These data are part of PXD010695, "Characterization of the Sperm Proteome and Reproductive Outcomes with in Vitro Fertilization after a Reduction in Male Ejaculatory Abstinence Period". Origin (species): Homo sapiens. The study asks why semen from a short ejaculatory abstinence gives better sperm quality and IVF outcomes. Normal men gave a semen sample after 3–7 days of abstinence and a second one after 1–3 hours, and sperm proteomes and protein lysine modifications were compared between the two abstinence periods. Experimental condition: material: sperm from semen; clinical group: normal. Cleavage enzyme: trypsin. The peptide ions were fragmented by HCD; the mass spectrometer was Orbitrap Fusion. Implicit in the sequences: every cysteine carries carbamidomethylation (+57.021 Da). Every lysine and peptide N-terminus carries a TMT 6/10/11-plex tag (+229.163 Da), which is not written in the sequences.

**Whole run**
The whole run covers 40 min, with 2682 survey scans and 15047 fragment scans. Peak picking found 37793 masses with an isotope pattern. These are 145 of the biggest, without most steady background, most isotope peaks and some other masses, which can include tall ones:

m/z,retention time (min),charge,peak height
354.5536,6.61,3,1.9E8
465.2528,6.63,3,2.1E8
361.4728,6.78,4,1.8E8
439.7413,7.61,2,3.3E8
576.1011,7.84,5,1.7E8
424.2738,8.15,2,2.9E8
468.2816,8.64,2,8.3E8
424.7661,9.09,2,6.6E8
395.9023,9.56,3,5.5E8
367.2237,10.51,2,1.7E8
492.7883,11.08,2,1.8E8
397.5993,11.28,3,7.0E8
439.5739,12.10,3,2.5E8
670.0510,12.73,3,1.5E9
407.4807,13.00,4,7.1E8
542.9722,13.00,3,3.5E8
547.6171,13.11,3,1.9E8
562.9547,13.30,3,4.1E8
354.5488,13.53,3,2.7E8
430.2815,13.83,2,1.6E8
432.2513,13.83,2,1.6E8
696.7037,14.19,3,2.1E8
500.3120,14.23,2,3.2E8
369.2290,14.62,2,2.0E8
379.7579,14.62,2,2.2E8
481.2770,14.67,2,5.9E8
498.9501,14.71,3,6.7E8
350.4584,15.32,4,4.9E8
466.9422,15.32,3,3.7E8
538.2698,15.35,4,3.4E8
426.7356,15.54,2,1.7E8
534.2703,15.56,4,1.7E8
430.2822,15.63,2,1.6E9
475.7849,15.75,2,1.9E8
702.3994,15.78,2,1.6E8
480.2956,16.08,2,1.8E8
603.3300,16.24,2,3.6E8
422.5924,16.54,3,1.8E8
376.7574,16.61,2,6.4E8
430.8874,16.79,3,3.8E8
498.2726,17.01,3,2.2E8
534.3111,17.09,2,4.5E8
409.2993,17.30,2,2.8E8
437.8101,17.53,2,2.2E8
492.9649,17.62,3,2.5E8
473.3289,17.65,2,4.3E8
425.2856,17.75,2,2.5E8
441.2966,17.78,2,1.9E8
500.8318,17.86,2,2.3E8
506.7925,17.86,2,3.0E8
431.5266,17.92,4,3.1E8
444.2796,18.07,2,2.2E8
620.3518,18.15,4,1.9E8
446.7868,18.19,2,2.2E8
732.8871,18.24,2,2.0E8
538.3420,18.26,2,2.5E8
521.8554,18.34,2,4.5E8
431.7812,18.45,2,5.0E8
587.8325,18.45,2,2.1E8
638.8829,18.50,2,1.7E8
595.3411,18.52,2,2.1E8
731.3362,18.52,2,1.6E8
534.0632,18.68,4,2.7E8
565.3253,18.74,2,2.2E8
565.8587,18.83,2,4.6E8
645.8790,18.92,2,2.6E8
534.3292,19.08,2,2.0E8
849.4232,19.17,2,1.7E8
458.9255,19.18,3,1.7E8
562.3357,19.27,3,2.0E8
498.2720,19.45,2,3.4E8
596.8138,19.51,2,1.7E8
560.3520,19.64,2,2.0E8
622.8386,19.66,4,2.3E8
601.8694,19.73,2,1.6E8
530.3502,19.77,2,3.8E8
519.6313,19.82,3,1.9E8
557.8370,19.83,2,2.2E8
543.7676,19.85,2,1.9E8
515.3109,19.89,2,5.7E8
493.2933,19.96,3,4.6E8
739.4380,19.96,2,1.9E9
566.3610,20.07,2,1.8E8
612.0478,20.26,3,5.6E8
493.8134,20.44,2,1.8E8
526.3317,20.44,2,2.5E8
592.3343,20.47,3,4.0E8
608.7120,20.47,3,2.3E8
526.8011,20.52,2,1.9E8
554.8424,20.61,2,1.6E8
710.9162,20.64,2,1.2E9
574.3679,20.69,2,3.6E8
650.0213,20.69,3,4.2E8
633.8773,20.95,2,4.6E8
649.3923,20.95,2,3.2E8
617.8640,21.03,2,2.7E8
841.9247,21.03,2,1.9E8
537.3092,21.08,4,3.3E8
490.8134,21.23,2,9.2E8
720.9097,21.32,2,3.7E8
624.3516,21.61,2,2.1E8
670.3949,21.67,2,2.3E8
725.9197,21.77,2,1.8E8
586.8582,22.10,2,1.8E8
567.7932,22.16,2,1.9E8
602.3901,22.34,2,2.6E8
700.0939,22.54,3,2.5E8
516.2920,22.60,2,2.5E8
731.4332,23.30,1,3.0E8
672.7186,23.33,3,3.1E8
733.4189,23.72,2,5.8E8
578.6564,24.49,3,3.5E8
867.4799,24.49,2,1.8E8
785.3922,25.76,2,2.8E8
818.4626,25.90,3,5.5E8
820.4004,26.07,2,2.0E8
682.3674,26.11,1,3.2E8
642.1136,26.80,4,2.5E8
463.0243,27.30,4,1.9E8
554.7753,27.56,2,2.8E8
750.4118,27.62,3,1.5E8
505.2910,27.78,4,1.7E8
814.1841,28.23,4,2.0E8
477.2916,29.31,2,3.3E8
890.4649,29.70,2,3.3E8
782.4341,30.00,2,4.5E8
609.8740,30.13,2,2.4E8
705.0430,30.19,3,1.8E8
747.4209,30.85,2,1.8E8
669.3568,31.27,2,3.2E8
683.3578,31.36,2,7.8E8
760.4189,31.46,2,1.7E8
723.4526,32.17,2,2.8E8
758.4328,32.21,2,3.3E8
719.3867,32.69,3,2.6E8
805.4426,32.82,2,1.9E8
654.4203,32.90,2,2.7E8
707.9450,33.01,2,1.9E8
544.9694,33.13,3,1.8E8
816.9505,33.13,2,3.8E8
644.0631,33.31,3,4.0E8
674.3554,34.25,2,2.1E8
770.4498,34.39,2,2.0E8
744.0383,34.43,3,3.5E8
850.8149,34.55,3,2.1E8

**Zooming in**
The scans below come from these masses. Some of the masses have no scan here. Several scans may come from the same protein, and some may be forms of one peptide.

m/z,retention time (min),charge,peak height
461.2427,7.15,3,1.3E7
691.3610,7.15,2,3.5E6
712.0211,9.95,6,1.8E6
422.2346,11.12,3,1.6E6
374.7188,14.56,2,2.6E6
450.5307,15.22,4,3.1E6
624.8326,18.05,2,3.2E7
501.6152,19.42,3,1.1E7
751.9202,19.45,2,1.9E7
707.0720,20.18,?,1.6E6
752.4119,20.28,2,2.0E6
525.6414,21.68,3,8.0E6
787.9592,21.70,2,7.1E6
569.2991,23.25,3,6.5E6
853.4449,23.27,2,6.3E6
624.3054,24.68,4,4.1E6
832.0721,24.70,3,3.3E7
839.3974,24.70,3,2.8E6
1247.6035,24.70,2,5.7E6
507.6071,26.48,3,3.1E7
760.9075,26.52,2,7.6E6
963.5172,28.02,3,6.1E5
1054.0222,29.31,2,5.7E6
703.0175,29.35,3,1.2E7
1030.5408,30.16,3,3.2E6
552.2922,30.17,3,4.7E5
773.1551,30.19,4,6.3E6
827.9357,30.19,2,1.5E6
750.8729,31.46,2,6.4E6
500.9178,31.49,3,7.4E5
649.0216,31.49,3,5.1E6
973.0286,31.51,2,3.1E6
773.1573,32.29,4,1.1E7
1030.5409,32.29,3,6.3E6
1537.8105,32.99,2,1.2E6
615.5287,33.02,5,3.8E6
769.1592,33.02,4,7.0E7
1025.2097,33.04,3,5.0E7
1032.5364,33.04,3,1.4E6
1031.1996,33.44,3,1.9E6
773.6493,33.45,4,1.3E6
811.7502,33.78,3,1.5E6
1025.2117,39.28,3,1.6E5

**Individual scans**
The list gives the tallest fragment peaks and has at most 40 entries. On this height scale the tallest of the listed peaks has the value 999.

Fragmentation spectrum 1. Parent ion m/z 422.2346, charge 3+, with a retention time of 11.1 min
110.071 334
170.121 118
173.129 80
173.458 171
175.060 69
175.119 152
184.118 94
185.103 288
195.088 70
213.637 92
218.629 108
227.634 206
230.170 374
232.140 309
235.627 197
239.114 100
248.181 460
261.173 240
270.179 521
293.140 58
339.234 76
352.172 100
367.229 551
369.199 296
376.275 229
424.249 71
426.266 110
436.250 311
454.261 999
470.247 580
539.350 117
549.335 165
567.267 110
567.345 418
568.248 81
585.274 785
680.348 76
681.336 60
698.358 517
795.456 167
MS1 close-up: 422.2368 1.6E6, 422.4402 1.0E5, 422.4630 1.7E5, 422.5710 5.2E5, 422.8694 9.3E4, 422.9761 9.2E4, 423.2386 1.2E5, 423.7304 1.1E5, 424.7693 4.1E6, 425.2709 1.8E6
Matches:
1. HSILDTHGR (0.90)
What each peak is:
110.071	H immonium
175.119	y1
184.118	b1++
185.103	y3++
195.088	int HG
218.629	b2-H2O++
227.634	b2++
230.170	intact tag
232.140	y2
235.627	y4++
239.114	int TH
293.140	y5++
339.234	a1
352.172	y3-NH3
367.229	b1
369.199	y3
426.266	a2
436.250	b2-H2O
454.261	b2
470.247	y4
539.350	a3
549.335	b3-H2O
567.267	y5-H2O
567.345	b3
568.248	y5-NH3
585.274	y5
680.348	y6-H2O
681.336	y6-NH3
698.358	y6
795.456	b5

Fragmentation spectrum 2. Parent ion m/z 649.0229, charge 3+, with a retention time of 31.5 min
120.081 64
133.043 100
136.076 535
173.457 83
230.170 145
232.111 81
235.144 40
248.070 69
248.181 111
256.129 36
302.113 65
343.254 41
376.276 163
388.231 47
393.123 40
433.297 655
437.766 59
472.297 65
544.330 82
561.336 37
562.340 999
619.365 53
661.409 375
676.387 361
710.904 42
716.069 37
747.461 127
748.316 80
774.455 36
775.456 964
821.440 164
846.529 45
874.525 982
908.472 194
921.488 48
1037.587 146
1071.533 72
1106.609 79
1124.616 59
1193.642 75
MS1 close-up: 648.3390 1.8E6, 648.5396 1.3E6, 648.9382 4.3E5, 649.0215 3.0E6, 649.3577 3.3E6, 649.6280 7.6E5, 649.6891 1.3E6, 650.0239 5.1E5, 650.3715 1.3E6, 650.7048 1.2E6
Matches:
1. IEFGVVYSCVEGK (0.99)
What each peak is:
120.081	F immonium
133.043	C(cam) immonium
136.076	Y immonium
230.170	intact tag
248.070	int SC
343.254	b1
376.276	y1
433.297	y2
472.297	b2
544.330	y3-H2O
562.340	y3
619.365	b3
661.409	y4
676.387	b4
747.461	a5
775.456	b5
821.440	y5
846.529	a6
874.525	b6
908.472	y6
1037.587	b7
1071.533	y7
1106.609	b8-H2O
1124.616	b8

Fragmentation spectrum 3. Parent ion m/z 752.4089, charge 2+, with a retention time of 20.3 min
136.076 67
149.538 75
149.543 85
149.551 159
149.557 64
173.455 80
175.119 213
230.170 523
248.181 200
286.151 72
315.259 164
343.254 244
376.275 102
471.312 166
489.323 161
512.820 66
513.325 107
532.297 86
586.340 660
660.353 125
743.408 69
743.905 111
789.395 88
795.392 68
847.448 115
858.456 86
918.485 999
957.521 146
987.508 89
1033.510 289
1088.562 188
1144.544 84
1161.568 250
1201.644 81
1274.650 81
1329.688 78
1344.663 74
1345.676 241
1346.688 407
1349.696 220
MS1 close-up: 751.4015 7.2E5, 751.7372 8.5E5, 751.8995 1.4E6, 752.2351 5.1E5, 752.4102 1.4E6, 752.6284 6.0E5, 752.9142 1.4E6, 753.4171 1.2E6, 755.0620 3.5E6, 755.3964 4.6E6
Matches:
1. IQN(+0.98)AGGSVMIQR (0.99)
What each peak is:
175.119	y1
230.170	intact tag
286.151	y2-NH3
315.259	a1
343.254	b1
471.312	b2
586.340	b3
743.408	prec-H2O++
743.905	prec-NH3++
847.448	y8
858.456	b7
918.485	y9
957.521	b8
1033.510	y10
1088.562	b9
1144.544	y11-NH3
1161.568	y11
1201.644	b10

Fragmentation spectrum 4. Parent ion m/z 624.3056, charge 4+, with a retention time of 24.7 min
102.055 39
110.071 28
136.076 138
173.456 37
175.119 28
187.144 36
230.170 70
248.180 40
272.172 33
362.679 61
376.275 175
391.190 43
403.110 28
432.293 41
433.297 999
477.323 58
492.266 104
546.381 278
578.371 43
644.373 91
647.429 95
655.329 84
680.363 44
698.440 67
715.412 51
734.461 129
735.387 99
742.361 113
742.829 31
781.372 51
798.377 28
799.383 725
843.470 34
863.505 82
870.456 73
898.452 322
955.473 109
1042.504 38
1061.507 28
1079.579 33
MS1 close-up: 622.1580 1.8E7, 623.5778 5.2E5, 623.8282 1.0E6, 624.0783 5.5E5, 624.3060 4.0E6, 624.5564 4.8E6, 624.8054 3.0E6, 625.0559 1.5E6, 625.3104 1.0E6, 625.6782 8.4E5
Matches:
1. FDYSGVGSSDGNSEESTLGK (0.99)
What each peak is:
102.055	E immonium
136.076	Y immonium
230.170	intact tag
376.275	y1
433.297	y2
492.266	b2
546.381	y3
647.429	y4
655.329	b3
734.461	y5
742.361	b4
781.372	b5-H2O
799.383	b5
863.505	y6
870.456	a6
898.452	b6
955.473	b7
1042.504	b8
1079.579	y8

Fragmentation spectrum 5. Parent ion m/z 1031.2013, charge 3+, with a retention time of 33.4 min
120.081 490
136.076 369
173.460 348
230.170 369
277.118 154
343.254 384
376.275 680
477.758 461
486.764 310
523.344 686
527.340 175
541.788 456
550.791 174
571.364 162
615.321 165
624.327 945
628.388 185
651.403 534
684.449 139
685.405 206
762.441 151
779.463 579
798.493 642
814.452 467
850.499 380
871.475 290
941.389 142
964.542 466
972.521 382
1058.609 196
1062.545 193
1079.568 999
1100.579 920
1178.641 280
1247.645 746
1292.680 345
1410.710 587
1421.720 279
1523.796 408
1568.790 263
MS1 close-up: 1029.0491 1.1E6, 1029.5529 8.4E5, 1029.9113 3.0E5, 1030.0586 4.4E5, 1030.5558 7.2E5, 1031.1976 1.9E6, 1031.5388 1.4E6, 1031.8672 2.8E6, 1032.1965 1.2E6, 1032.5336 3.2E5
Matches:
1. LPSTGEGTQFYLFENVDNAQQFK (0.99)
What each peak is:
120.081	F immonium
136.076	Y immonium
230.170	intact tag
277.118	int FE
343.254	b1
376.275	y1
523.344	y2
527.340	b3
628.388	b4
651.403	y3
685.405	b5
762.441	y4-NH3
779.463	y4
814.452	b6
850.499	y5
871.475	b7
964.542	y6
972.521	b8
1062.545	y7-NH3
1079.568	y7
1100.579	b9
1178.641	y8
1247.645	b10
1292.680	y9
1410.710	b11
1421.720	y10
1523.796	b12
1568.790	y11

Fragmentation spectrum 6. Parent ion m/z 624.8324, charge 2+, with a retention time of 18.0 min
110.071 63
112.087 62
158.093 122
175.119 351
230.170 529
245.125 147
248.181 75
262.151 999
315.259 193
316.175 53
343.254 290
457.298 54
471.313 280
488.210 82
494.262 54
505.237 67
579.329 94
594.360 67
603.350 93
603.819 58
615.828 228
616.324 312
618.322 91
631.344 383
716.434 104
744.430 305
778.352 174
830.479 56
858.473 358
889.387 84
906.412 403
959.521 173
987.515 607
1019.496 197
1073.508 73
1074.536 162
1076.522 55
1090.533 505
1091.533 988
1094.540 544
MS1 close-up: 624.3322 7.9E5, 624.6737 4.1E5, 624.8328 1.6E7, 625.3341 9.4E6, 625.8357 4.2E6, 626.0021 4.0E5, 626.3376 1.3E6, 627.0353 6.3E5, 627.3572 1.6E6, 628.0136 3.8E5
Matches:
1. LQCLNESR (0.99)
What each peak is:
112.087	R-NH3 immonium
158.093	y1-NH3
175.119	y1
230.170	intact tag
245.125	y2-NH3
262.151	y2
315.259	a1
343.254	b1
471.313	b2
488.210	y4-NH3
505.237	y4
603.350	a3
615.828	prec-H2O++
616.324	prec-NH3++
618.322	y5
631.344	b3
716.434	a4
744.430	b4
778.352	y6
830.479	a5
858.473	b5
889.387	y7-NH3
906.412	y7
959.521	a6
987.515	b6
1074.536	b7

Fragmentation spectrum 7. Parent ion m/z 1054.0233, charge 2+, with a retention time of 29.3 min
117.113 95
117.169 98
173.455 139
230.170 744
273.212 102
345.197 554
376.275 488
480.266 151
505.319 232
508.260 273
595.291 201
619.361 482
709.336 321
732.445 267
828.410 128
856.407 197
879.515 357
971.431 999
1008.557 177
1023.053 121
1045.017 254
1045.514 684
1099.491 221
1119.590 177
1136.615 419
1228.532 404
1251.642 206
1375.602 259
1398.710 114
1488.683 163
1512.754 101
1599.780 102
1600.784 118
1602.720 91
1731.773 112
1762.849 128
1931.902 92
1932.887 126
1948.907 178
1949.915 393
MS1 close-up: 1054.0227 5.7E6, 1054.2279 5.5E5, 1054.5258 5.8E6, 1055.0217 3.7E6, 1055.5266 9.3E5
Matches:
1. DYSNFDQEFLNEK (0.99)
What each peak is:
230.170	intact tag
345.197	b1
376.275	y1
480.266	a2
505.319	y2
508.260	b2
595.291	b3
619.361	y3
709.336	b4
732.445	y4
828.410	a5
856.407	b5
879.515	y5
971.431	b6
1008.557	y6
1045.017	prec-H2O++
1045.514	prec-NH3++
1099.491	b7
1119.590	y7-NH3
1136.615	y7
1228.532	b8
1251.642	y8
1375.602	b9
1398.710	y9
1488.683	b10
1512.754	y10
1599.780	y11
1600.784	y11 isotope
1602.720	b11
1731.773	b12
1762.849	y12

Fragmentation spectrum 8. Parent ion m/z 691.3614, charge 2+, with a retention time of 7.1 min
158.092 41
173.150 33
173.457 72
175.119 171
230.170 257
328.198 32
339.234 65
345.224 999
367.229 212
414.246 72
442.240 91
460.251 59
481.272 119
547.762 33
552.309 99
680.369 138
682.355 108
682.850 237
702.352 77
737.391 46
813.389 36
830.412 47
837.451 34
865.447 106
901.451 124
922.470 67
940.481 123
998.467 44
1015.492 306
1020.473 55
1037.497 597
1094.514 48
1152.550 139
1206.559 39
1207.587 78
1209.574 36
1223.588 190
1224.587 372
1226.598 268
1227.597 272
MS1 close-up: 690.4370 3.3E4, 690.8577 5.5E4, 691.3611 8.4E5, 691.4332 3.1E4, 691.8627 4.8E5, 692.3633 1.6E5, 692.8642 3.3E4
Matches:
1. HNAQGQGN(+0.98)GLR (0.99)
What each peak is:
158.092	y1-NH3
175.119	y1
230.170	intact tag
328.198	y3-NH3
339.234	a1
345.224	y3
367.229	b1
442.240	y4-H2O
460.251	y4
481.272	b2
547.762	b9++
552.309	b3
680.369	b4
682.355	prec-H2O++
682.850	prec-NH3++
702.352	y7
737.391	b5
813.389	y8-NH3
830.412	y8
837.451	a6
865.447	b6
901.451	y9
922.470	b7
998.467	y10-NH3
1015.492	y10
1020.473	b8-NH3
1037.497	b8
1094.514	b9

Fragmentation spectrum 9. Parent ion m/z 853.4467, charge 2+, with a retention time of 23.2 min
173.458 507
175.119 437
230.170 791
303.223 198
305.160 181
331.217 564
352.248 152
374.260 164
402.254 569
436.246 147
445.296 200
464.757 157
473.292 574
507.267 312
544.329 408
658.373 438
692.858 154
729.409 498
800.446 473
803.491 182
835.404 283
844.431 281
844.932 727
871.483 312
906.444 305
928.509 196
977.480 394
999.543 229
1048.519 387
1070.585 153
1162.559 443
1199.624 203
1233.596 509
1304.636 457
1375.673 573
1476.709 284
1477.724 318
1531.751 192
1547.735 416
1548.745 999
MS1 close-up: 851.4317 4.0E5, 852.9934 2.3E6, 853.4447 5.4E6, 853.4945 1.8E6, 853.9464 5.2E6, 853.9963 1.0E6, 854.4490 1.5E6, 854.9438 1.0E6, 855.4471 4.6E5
Matches:
1. TAAANAAAGAAENAFR (0.99)
What each peak is:
175.119	y1
230.170	intact tag
303.223	a1
305.160	y2-NH3
331.217	b1
374.260	a2
402.254	b2
445.296	a3
473.292	b3
507.267	y4
544.329	b4
658.373	b5
729.409	b6
800.446	b7
835.404	y8
844.932	prec-NH3++
871.483	b8
906.444	y9
928.509	b9
977.480	y10
999.543	b10
1048.519	y11
1070.585	b11
1162.559	y12
1199.624	b12
1233.596	y13
1304.636	y14
1375.673	y15

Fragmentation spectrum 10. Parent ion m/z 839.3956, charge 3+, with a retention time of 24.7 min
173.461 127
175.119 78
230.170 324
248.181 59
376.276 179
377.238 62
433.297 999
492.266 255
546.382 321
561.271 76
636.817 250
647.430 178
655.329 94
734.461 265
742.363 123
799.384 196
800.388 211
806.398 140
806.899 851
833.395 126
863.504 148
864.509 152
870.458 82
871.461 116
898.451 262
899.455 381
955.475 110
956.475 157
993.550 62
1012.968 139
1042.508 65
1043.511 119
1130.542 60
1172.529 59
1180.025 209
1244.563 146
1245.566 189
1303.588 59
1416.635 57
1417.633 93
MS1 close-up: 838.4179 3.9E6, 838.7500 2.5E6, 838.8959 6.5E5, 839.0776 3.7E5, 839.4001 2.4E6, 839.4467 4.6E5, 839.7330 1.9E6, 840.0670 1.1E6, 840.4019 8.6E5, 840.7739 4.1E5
Relative to scan 4, the neutral mass is about 21.97 Da heavier. The peaks in common include that scan's b7, b8, y1, y2, y3, y4, y5 and y6.
Matches:
1. FDYSGVGSSDGNSEESTLGK + a sodium ion in place of a proton (+21.982 Da) (site open) (0.90)
What each peak is:
230.170	intact tag
376.276	y1
377.238	b1
433.297	y2
492.266	b2
546.382	y3
636.817	y10++
647.430	y4
655.329	b3
734.461	y5
742.363	b4
799.384	b5
833.395	prec-H2O+++
863.504	y6
864.509	y6 isotope
870.458	a6
898.451	b6
955.475	b7
1012.968	y18++
1042.508	b8
1244.563	b10
1245.566	b10 isotope

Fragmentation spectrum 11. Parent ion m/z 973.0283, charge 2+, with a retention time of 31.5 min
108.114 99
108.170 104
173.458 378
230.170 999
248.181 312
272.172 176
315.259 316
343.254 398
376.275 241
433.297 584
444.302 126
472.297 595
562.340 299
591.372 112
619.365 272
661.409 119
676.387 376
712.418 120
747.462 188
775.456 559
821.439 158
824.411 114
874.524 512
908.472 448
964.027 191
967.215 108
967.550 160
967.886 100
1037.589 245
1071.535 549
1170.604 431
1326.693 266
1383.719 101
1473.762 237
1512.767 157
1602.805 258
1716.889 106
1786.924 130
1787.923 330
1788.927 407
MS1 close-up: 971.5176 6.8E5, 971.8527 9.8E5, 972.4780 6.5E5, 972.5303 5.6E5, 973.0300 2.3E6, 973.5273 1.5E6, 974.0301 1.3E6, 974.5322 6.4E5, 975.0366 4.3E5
Same neutral mass as scan 2, in a different charge state and at about the same time. Shared peaks include that scan's b7, y1, y2, y3, y4, y5, y6 and y7.
Matches:
1. IEFGVVYSCVEGK (0.99)
What each peak is:
230.170	intact tag
315.259	a1
343.254	b1
376.275	y1
433.297	y2
444.302	a2
472.297	b2
562.340	y3
591.372	a3
619.365	b3
661.409	y4
676.387	b4
747.462	a5
775.456	b5
821.439	y5
874.524	b6
908.472	y6
964.027	prec-H2O++
1037.589	b7
1071.535	y7
1170.604	y8
1326.693	y10
1383.719	b10
1473.762	y11
1512.767	b11
1602.805	y12

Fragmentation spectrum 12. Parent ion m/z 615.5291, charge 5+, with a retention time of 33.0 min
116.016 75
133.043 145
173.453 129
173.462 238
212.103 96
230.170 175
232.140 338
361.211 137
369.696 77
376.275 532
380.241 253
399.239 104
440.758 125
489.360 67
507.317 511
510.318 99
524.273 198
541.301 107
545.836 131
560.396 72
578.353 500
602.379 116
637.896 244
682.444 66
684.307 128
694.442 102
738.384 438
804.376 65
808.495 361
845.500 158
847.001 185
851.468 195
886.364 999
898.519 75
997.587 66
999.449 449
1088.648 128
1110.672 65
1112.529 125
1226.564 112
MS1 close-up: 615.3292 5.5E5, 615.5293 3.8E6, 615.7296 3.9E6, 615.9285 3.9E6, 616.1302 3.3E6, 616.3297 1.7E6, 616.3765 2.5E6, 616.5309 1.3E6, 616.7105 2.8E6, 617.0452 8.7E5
Matches:
1. MYCSDLLNPNLKDTVICAMK (0.99)
What each peak is:
133.043	C(cam) immonium
212.103	int NP
230.170	intact tag
361.211	b1
369.696	y4++
376.275	y1
507.317	y2
524.273	b2
578.353	y3
682.444	int PNLK
684.307	b3
738.384	y4
851.468	y5
886.364	b5
898.519	int PNLKDT
999.449	b6
1112.529	b7
1226.564	b8

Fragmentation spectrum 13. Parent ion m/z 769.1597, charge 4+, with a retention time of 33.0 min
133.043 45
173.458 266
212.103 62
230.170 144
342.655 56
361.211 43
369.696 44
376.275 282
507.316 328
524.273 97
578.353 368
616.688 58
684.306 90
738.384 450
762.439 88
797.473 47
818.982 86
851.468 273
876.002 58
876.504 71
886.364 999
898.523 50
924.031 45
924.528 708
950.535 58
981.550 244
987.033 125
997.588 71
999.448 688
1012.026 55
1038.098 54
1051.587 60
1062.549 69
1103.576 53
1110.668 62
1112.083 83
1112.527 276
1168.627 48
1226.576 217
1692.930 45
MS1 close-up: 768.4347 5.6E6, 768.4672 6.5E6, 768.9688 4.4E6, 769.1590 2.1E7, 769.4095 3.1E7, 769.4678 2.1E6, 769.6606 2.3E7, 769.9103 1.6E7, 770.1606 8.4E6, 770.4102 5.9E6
The same neutral mass as scan 12, in a different charge state and at about the same time. The peaks in common include scan 12's b7, b8, y1, y2, y3, y4, y4++ and y5.
Matches:
1. MYCSDLLNPNLKDTVICAMK (0.99)
What each peak is:
133.043	C(cam) immonium
212.103	int NP
230.170	intact tag
361.211	b1
369.696	y4++
376.275	y1
507.316	y2
524.273	b2
578.353	y3
616.688	y12+++
684.306	b3
738.384	y4
762.439	y9++
797.473	int PNLKD
818.982	y10++
851.468	y5
876.002	y11++
876.504	y11++ isotope
886.364	b5
898.523	int PNLKDT
924.528	y12++
950.535	y6
981.550	y13++
999.448	b6
1012.026	b13++
1038.098	y14++
1051.587	y7
1062.549	b14++
1103.576	b15-NH3++
1112.083	b15++
1112.527	b7
1168.627	b16++
1226.576	b8

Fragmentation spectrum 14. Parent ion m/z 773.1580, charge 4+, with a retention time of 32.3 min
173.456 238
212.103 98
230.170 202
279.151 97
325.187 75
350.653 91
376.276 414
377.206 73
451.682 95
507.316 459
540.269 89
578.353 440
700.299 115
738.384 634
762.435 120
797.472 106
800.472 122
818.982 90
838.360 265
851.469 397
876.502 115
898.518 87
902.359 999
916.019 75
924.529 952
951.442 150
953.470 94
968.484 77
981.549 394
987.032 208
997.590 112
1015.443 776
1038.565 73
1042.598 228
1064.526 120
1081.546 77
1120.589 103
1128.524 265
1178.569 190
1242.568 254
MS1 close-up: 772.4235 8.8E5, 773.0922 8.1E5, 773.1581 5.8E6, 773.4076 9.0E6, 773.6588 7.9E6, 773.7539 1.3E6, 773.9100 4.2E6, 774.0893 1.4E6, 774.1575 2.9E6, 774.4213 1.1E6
Compared with scan 13, the neutral mass is about 15.99 Da heavier. Shared peaks include scan 13's y2, y3, y4, y5, y9++, y10++, y12++ and y13++. Shifted by that mass: that scan's b1 to 377.206, b2 to 540.269, b3 to 700.299, b5 to 902.359, b6 to 1015.443.
Matches:
1. M(+15.99)YCSDLLNPNLKDTVICAMK (0.99)
What each peak is:
212.103	int NP
230.170	intact tag
325.187	int LNP
376.276	y1
377.206	b1
507.316	y2
540.269	b2
578.353	y3
700.299	b3
738.384	y4
762.435	y9++
797.472	int PNLKD
818.982	y10++
838.360	b5-CH4SO
851.469	y5
898.518	int PNLKDT
902.359	b5
916.019	y12-NH3++
924.529	y12++
951.442	b6-CH4SO
981.549	y13++
1015.443	b6
1064.526	b7-CH4SO
1128.524	b7
1178.569	b8-CH4SO
1242.568	b8

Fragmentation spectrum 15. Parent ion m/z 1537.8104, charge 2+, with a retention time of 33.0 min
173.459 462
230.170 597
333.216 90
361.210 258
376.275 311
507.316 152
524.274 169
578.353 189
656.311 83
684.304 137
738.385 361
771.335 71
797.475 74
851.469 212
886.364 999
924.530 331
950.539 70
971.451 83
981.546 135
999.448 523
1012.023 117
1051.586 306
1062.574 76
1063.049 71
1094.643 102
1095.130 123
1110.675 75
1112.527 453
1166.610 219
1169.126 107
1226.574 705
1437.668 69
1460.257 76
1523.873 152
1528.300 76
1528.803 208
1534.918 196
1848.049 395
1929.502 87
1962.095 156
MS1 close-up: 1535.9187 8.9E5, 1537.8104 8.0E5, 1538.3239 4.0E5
Matches:
1. MYCSDLLNPNLKDTVICAMK with an M+1 precursor (0.99)
What each peak is:
230.170	intact tag
333.216	a1
361.210	b1
376.275	y1
507.316	y2
524.274	b2
578.353	y3
656.311	a3
684.304	b3
738.385	y4
771.335	b4
797.475	int PNLKD
851.469	y5
886.364	b5
924.530	y12++
950.539	y6
971.451	a6
981.546	y13++
999.448	b6
1012.023	b13++
1051.586	y7
1094.643	y15++
1112.527	b7
1166.610	y8
1226.574	b8
1437.668	b10
1523.873	y9
1528.300	prec-H2O++
1528.803	prec-NH3++
1848.049	y12
1962.095	y13

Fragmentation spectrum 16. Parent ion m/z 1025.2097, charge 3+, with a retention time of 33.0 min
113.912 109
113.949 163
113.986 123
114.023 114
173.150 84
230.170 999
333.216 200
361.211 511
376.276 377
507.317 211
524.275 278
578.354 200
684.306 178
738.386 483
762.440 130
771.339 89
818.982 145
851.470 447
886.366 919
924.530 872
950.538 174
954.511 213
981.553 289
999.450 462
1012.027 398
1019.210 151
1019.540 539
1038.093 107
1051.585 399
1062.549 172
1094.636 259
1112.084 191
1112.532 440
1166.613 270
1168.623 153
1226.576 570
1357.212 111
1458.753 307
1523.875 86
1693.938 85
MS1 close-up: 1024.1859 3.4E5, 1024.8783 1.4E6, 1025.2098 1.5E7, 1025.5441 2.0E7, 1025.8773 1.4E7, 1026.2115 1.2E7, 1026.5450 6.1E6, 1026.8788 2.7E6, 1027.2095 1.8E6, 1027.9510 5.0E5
The same neutral mass as scan 12, in a different charge state and at about the same time. The peaks in common include scan 12's b6, b7, b8, y1, y2, y3, y4 and y5.
Matches:
1. MYCSDLLNPNLKDTVICAMK (0.99)
What each peak is:
230.170	intact tag
333.216	a1
361.211	b1
376.276	y1
507.317	y2
524.275	b2
578.354	y3
684.306	b3
738.386	y4
762.440	y9++
771.339	b4
818.982	y10++
851.470	y5
886.366	b5
924.530	y12++
950.538	y6
954.511	b12++
981.553	y13++
999.450	b6
1012.027	b13++
1019.210	prec-H2O+++
1019.540	prec-NH3+++
1038.093	y14++
1051.585	y7
1062.549	b14++
1094.636	y15++
1112.084	b15++
1112.532	b7
1166.613	y8
1168.623	b16++
1226.576	b8
1357.212	y19++
1523.875	y9

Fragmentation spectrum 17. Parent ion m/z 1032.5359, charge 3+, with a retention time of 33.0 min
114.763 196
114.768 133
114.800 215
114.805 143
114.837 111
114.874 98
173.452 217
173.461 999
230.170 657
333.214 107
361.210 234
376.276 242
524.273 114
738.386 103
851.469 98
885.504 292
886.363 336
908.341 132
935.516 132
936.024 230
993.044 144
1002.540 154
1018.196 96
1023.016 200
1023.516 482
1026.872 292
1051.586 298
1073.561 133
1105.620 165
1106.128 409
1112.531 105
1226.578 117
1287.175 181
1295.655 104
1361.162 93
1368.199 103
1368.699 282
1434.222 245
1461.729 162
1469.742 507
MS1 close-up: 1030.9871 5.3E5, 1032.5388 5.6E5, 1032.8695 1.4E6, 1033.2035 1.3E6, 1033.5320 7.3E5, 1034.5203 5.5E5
Matches:
1. MYCSDLLNPNLKDTVICAMK + a sodium ion in place of a proton (+21.982 Da) (site open) (0.40)
2. something unlisted (0.60)
What each peak is:
230.170	intact tag
333.214	a1
361.210	b1
376.276	y1
524.273	b2
738.386	y4
851.469	y5
886.363	b5
935.516	y12++
936.024	y12++ isotope
1023.016	b13++
1023.516	b13++ isotope
1026.872	prec-NH3+++
1051.586	y7
1105.620	y15++
1106.128	y15++ isotope
1112.531	b7
1226.578	b8
1368.199	y19++
1368.699	y19++ isotope

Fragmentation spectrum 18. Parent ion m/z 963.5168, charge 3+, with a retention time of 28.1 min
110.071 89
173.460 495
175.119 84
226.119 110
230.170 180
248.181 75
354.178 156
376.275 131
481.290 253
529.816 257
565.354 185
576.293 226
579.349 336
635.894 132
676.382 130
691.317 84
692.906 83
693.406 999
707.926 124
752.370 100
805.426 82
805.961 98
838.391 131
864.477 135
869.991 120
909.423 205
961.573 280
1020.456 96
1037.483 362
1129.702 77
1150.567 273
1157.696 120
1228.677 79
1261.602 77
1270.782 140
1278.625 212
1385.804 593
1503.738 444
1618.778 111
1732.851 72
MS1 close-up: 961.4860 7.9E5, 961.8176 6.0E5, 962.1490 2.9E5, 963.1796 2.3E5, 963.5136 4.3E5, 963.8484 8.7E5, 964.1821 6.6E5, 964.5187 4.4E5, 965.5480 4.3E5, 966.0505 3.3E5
Matches:
1. KGTSEPVLDPQQIQAFDQLCR (0.99)
What each peak is:
175.119	y1
226.119	int PQ
230.170	intact tag
354.178	int PQQ
481.290	b5++
529.816	b6++
576.293	y4
579.349	b7++
635.894	b8++
691.317	y5
693.406	b9++
752.370	y12++
805.961	b11++
838.391	y6
869.991	b12++
909.423	y7
961.573	b5
1020.456	y8-NH3
1037.483	y8
1129.702	a7
1150.567	y9
1157.696	b7
1261.602	y10-NH3
1270.782	b8
1278.625	y10
1385.804	b9
1503.738	y12
1618.778	y13

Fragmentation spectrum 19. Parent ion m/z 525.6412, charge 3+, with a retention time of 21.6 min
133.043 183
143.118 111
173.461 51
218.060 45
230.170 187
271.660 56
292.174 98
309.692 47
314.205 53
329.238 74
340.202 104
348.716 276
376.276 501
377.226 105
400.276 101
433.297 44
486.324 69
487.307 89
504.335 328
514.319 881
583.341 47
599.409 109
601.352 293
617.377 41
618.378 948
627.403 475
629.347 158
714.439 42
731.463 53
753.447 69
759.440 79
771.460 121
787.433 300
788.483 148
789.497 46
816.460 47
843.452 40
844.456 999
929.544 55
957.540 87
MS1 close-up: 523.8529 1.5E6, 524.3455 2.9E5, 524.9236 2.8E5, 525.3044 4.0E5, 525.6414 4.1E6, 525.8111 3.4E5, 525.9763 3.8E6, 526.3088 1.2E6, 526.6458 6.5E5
Matches:
1. VANLCGINQK (0.99)
What each peak is:
133.043	C(cam) immonium
218.060	int CG
230.170	intact tag
309.692	y3++
329.238	b1
376.276	y1
400.276	b2
486.324	a3
487.307	y2-NH3
504.335	y2
514.319	b3
599.409	a4
601.352	y3-NH3
618.378	y3
627.403	b4
714.439	y4-NH3
731.463	y4
759.440	a5
771.460	y5-NH3
787.433	b5
788.483	y5
816.460	a6
844.456	b6
929.544	a7
957.540	b7

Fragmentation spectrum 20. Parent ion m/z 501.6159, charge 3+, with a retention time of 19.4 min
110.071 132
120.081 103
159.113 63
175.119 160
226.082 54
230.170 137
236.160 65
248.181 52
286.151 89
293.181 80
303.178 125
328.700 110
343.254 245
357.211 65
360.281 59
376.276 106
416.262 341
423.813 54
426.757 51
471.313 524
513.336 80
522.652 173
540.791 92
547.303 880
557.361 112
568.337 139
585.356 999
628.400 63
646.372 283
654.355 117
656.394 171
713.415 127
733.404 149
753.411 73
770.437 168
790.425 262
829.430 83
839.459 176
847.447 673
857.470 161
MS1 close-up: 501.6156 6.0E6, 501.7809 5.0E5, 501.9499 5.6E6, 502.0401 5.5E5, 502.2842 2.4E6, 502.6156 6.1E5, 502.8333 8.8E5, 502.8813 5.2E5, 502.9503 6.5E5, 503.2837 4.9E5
Compared with scan 3, the neutral mass is about 0.98 Da lighter. Shared peaks include scan 3's b1, b2, y1 and y8. Shifted by that mass: that scan's b3 to 585.356, b7 to 857.470.
Matches:
1. IQNAGGSVMIQR (0.99)
What each peak is:
175.119	y1
230.170	intact tag
286.151	y2-NH3
303.178	y2
343.254	b1
416.262	y3
471.313	b2
547.303	y4
557.361	a3
585.356	b3
628.400	a4
646.372	y5
656.394	b4
713.415	b5
733.404	y6
753.411	b6-NH3
770.437	b6
790.425	y7
829.430	y8-H2O
839.459	b7-H2O
847.447	y8
857.470	b7

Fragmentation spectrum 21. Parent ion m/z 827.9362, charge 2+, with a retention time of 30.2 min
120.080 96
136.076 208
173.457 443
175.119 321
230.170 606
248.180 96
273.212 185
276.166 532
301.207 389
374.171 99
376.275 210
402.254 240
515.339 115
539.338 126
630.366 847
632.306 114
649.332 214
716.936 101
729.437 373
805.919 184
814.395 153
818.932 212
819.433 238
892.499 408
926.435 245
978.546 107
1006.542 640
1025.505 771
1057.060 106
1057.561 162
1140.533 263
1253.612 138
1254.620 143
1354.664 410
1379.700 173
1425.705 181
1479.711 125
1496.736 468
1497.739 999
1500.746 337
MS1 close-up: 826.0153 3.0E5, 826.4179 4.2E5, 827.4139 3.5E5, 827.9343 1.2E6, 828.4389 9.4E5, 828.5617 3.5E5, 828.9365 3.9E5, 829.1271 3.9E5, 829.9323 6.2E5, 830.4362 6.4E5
Matches:
1. ATLDVYNPFETR (0.99)
What each peak is:
120.080	F immonium
136.076	Y immonium
175.119	y1
230.170	intact tag
273.212	a1
276.166	y2
301.207	b1
374.171	int PFE
402.254	b2
515.339	b3
630.366	b4
632.306	y5-NH3
649.332	y5
729.437	b5
818.932	prec-H2O++
819.433	prec-H2O++ isotope
892.499	b6
926.435	y7
978.546	a7
1006.542	b7
1025.505	y8
1140.533	y9
1253.612	y10
1254.620	y10 isotope
1354.664	y11
1379.700	b10

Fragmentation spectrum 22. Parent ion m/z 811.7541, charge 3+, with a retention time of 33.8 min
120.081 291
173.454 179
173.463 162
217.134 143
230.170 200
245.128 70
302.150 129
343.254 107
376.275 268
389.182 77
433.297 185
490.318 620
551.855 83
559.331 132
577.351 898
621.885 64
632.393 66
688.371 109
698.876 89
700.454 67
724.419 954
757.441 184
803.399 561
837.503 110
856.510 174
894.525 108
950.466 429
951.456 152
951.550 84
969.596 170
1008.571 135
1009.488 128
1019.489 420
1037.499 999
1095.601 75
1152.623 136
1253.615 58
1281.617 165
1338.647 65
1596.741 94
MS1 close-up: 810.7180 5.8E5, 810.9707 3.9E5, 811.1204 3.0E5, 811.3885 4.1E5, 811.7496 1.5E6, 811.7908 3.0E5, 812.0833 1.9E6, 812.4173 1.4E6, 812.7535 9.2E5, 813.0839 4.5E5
Matches:
1. LTDEDFSPFGSGGGLFSGGK (0.99)
What each peak is:
120.081	F immonium
217.134	int PF-CO
230.170	intact tag
245.128	int PF
302.150	int PFG
343.254	b1
376.275	y1
389.182	int SPFG
433.297	y2
490.318	y3
559.331	b3
577.351	y4
688.371	b4
698.876	y13++
724.419	y5
803.399	b5
837.503	y6
894.525	y7
950.466	b6
951.550	y8
1008.571	y9
1019.489	b7-H2O
1037.499	b7
1095.601	y10
1152.623	y11
1281.617	b9
1338.647	b10
1596.741	b14

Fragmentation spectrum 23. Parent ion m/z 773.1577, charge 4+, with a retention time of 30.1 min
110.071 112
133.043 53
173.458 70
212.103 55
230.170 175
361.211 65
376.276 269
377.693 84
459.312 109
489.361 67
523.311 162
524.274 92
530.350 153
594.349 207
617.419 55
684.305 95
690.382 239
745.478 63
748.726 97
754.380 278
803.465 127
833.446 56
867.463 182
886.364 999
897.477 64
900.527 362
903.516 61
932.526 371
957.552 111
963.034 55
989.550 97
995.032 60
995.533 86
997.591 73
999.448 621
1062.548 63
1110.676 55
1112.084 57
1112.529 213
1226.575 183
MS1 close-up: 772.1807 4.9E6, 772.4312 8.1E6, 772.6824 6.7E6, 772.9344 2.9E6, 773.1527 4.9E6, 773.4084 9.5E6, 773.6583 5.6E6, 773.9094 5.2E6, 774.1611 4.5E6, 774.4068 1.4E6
Against scan 13, this peptide measures about 15.99 Da heavier. The peaks in common include that scan's b3, b5, b6, b7, b8, b14++, b15++ and y1. Moved by the same mass, divided by the ion's charge: that scan's y2 to 523.311, y3 to 594.349, y4 to 754.380, y4++ to 377.693, y5 to 867.463.
Matches:
1. MYCSDLLNPNLKDTVICAM(+15.99)K (0.99)
What each peak is:
133.043	C(cam) immonium
212.103	int NP
230.170	intact tag
361.211	b1
376.276	y1
377.693	y4++
459.312	y2-CH4SO
523.311	y2
524.274	b2
530.350	y3-CH4SO
594.349	y3
684.305	b3
690.382	y4-CH4SO
754.380	y4
803.465	y5-CH4SO
867.463	y5
886.364	b5
900.527	y12-CH4SO++
932.526	y12++
957.552	y13-CH4SO++
989.550	y13++
999.448	b6
1062.548	b14++
1112.084	b15++
1112.529	b7
1226.575	b8

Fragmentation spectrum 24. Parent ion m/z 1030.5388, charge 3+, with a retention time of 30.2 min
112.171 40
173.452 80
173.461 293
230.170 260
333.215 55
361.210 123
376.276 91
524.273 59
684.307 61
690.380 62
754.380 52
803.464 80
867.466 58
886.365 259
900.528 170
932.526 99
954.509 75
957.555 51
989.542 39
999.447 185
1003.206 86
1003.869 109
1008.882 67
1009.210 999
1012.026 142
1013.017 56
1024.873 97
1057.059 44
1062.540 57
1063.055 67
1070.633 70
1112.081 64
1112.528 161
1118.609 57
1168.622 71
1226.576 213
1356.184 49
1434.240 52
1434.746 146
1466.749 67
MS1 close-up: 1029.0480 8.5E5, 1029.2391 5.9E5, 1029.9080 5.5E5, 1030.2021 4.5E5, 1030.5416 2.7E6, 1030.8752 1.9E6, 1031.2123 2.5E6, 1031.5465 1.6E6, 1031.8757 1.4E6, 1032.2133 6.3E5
The same neutral mass as scan 23, at another charge and at about the same time. The peaks in common include scan 23's b8, b14++, b15++, y1, y4, y5, y12++ and y13++.
Matches:
1. MYCSDLLNPNLKDTVICAM(+15.99)K (0.99)
What each peak is:
230.170	intact tag
333.215	a1
361.210	b1
376.276	y1
524.273	b2
684.307	b3
690.380	y4-CH4SO
754.380	y4
803.464	y5-CH4SO
867.466	y5
886.365	b5
900.528	y12-CH4SO++
932.526	y12++
954.509	b12++
989.542	y13++
999.447	b6
1009.210	prec-CH4SO+++
1012.026	b13++
1024.873	prec-NH3+++
1062.540	b14++
1112.081	b15++
1112.528	b7
1118.609	y8-CH4SO
1168.622	b16++
1226.576	b8

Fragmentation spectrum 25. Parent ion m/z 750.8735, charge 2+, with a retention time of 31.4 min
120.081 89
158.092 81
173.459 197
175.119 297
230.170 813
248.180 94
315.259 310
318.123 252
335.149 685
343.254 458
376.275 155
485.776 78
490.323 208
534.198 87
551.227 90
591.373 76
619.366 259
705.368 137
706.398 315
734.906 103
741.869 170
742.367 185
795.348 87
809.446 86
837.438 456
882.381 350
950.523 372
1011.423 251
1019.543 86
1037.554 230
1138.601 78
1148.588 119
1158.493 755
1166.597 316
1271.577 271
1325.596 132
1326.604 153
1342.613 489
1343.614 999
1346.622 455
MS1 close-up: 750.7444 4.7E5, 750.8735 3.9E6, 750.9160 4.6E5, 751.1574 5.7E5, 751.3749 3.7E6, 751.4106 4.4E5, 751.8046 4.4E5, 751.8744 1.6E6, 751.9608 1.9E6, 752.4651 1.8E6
Matches:
1. LFESMLSECR (0.99)
What each peak is:
120.081	F immonium
158.092	y1-NH3
175.119	y1
230.170	intact tag
315.259	a1
318.123	y2-NH3
335.149	y2
343.254	b1
490.323	b2
534.198	y4-NH3
551.227	y4
591.373	a3
619.366	b3
706.398	b4
741.869	prec-H2O++
742.367	prec-NH3++
795.348	y6
809.446	a5
837.438	b5
882.381	y7
950.523	b6
1011.423	y8
1019.543	b7-H2O
1037.554	b7
1138.601	a8
1148.588	b8-H2O
1158.493	y9
1166.597	b8

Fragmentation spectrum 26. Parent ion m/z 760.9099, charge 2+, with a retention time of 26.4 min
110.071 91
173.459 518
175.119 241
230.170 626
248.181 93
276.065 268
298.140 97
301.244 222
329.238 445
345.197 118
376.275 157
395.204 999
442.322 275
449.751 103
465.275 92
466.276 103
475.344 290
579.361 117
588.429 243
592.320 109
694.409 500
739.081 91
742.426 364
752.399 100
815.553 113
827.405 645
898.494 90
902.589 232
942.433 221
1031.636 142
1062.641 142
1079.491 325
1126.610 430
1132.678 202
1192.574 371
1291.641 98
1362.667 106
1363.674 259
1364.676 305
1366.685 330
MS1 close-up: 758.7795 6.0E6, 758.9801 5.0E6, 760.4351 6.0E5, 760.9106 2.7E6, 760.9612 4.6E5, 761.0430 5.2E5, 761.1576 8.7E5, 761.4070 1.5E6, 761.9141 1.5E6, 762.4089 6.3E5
Matches:
1. VLHDFGLDGYR (0.99)
What each peak is:
110.071	H immonium
175.119	y1
230.170	intact tag
301.244	a1
329.238	b1
395.204	y3
442.322	b2
449.751	b6++
592.320	b9++
694.409	b4
752.399	prec-NH3++
827.405	y7
898.494	b6
942.433	y8
1079.491	y9
1126.610	b8
1192.574	y10

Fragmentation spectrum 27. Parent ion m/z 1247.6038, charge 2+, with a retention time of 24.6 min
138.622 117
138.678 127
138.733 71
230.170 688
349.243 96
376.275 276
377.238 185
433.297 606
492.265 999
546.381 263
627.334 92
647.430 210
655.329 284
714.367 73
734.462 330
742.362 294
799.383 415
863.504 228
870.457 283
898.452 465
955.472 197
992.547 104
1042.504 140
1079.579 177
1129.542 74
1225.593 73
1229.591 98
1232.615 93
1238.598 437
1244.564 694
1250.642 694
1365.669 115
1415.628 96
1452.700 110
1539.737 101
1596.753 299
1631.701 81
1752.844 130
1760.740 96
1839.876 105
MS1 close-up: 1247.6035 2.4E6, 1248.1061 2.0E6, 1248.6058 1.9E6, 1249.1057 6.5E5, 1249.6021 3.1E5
Same neutral mass as scan 4, at another charge and at about the same time. The peaks in common include that scan's b8, y1, y2, y3, y4, y5, y6 and y8.
Matches:
1. FDYSGVGSSDGNSEESTLGK (0.99)
What each peak is:
230.170	intact tag
349.243	a1
376.275	y1
377.238	b1
433.297	y2
492.265	b2
546.381	y3
627.334	a3
647.430	y4
655.329	b3
714.367	a4
734.462	y5
742.362	b4
799.383	b5
863.504	y6
870.457	a6
898.452	b6
955.472	b7
992.547	y7
1042.504	b8
1079.579	y8
1129.542	b9
1238.598	prec-H2O++
1244.564	b10
1250.642	y10
1365.669	y11
1415.628	b12
1452.700	y12
1539.737	y13
1596.753	y14
1631.701	b14
1752.844	y16
1760.740	b15
1839.876	y17

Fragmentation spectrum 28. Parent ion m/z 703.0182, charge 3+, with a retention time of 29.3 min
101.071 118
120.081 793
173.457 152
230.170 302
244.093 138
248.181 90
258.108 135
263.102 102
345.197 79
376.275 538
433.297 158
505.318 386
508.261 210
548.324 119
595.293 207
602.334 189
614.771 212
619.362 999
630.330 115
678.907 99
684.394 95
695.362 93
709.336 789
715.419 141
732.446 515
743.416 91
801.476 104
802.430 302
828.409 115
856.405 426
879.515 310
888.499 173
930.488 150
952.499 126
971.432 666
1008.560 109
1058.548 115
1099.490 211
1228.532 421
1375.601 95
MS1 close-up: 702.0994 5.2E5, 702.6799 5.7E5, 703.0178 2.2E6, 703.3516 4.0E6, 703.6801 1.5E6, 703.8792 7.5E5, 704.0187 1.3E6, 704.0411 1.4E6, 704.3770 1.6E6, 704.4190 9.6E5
Same neutral mass as scan 7, in a different charge state and at about the same time. The peaks in common include scan 7's b8, b9, y1, y2, y3, y4, y5 and y6.
Matches:
1. DYSNFDQEFLNEK (0.99)
What each peak is:
101.071	Q immonium
120.081	F immonium
230.170	intact tag
244.093	int DQ
258.108	int QE
263.102	int FD
345.197	b1
376.275	y1
505.318	y2
508.261	b2
595.293	b3
602.334	y3-NH3
619.362	y3
709.336	b4
715.419	y4-NH3
732.446	y4
828.409	a5
856.405	b5
879.515	y5
971.432	b6
1008.560	y6
1099.490	b7
1228.532	b8
1375.601	b9

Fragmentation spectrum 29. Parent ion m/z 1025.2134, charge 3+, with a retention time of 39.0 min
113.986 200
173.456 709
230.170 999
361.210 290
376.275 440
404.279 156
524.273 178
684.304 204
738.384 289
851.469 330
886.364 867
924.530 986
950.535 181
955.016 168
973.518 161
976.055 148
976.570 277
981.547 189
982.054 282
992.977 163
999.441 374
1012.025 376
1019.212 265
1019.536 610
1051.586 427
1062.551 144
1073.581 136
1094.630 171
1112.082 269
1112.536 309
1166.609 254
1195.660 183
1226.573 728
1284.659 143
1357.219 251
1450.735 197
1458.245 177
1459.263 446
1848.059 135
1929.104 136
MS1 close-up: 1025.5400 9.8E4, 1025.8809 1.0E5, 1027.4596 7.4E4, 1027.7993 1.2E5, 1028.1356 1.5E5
The same neutral mass as scan 13, at another charge, but 6 min later. Shared peaks include scan 13's b15++, y1, y4, y5, y6, y7, y12++ and y13++.
Matches:
1. MYCSDLLNPNLKDTVICAMK (0.99)
What each peak is:
230.170	intact tag
361.210	b1
376.275	y1
524.273	b2
684.304	b3
738.384	y4
851.469	y5
886.364	b5
924.530	y12++
950.535	y6
981.547	y13++
982.054	y13++ isotope
999.441	b6
1012.025	b13++
1019.212	prec-H2O+++
1019.536	prec-NH3+++
1051.586	y7
1062.551	b14++
1094.630	y15++
1112.082	b15++
1112.536	b7
1166.609	y8
1195.660	y17++
1226.573	b8
1357.219	y19++
1848.059	y12

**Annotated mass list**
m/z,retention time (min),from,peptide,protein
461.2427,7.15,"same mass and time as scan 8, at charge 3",HNAQGQGN(+0.98)GLR,PPM1A
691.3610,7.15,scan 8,HNAQGQGN(+0.98)GLR,PPM1A
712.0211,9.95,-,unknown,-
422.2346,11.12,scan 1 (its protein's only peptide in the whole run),HSILDTHGR,ARPIN (rests on one peptide)
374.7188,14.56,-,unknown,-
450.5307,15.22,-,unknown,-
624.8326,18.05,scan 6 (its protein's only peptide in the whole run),LQCLNESR,PITHD1 (rests on one peptide)
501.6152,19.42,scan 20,IQNAGGSVMIQR,PPM1A (or a close relative)
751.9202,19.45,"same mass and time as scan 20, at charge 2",IQNAGGSVMIQR,PPM1A (or a close relative)
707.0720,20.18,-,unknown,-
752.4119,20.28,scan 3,IQN(+0.98)AGGSVMIQR,PPM1A (or a close relative)
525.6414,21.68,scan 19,VANLCGINQK,PRKCD (or a close relative)
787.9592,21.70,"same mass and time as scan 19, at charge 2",VANLCGINQK,PRKCD (or a close relative)
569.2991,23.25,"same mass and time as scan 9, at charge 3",TAAANAAAGAAENAFR,SCAMP3
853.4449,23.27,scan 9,TAAANAAAGAAENAFR,SCAMP3
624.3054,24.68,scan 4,FDYSGVGSSDGNSEESTLGK,ABHD10
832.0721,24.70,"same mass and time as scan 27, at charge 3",FDYSGVGSSDGNSEESTLGK,ABHD10
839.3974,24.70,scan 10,FDYSGVGSSDGNSEESTLGK with a sodium ion in place of a proton (+21.982 Da) (unlocalised),ABHD10
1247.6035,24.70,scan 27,FDYSGVGSSDGNSEESTLGK,ABHD10
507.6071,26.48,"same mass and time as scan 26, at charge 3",VLHDFGLDGYR,SPACA3
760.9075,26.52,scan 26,VLHDFGLDGYR,SPACA3
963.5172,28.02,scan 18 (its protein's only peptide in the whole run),KGTSEPVLDPQQIQAFDQLCR,VPS8 (rests on one peptide)
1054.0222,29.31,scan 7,DYSNFDQEFLNEK,PRKCD
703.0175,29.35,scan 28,DYSNFDQEFLNEK,PRKCD
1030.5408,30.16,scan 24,MYCSDLLNPNLKDTVICAM(+15.99)K,SPACA3
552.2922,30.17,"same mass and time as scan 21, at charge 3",ATLDVYNPFETR,SCAMP3
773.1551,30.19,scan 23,MYCSDLLNPNLKDTVICAM(+15.99)K,SPACA3
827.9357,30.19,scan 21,ATLDVYNPFETR,SCAMP3
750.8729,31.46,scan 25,LFESMLSECR,SRP68
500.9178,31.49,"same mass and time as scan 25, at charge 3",LFESMLSECR,SRP68
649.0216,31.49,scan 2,IEFGVVYSCVEGK,IMPA1
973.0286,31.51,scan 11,IEFGVVYSCVEGK,IMPA1
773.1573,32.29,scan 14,M(+15.99)YCSDLLNPNLKDTVICAMK,SPACA3
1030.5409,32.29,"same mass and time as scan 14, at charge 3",M(+15.99)YCSDLLNPNLKDTVICAMK,SPACA3
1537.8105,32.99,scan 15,MYCSDLLNPNLKDTVICAMK with an M+1 precursor,SPACA3
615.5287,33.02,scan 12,MYCSDLLNPNLKDTVICAMK,SPACA3
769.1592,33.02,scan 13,MYCSDLLNPNLKDTVICAMK,SPACA3
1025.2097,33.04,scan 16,MYCSDLLNPNLKDTVICAMK,SPACA3
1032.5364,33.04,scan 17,MYCSDLLNPNLKDTVICAMK + a sodium ion in place of a proton (+21.982 Da) (site open) (only a guess),"SPACA3, if the peptide is right"
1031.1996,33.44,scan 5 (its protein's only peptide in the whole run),LPSTGEGTQFYLFENVDNAQQFK,HMOX2 (rests on one peptide)
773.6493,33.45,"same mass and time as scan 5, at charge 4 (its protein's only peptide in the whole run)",LPSTGEGTQFYLFENVDNAQQFK,HMOX2 (rests on one peptide)
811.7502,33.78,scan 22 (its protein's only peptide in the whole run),LTDEDFSPFGSGGGLFSGGK,WASHC2A (or a close relative) (rests on one peptide)
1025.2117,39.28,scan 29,MYCSDLLNPNLKDTVICAMK,SPACA3

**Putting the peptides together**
- Scans 3, 8 and 20: 2 peptides of Protein phosphatase 1A (PPM1A, P35813). These scans cover residues 13-23 and 175-186 of its 382 residues. 1 of the peptides could also come from a close relative.
- Scans 7, 19 and 28: 2 peptides of Protein kinase C delta type (PRKCD, Q05655). These scans cover residues 276-285 and 629-641 of its 676 residues. 1 of the peptides could also come from a close relative.
- Scans 9 and 21: 2 peptides of Secretory carrier-associated membrane protein 3 (SCAMP3, O14828). These scans cover residues 36-47 and 330-345 of its 347 residues.
- Scans 12, 13, 14, 15, 16, 23, 24, 26 and 29: 2 peptides of Sperm acrosome membrane-associated protein 3 (SPACA3, Q8IXA5). These scans cover residues 98-108 and 164-183 of its 215 residues. Scan 17 may belong here too.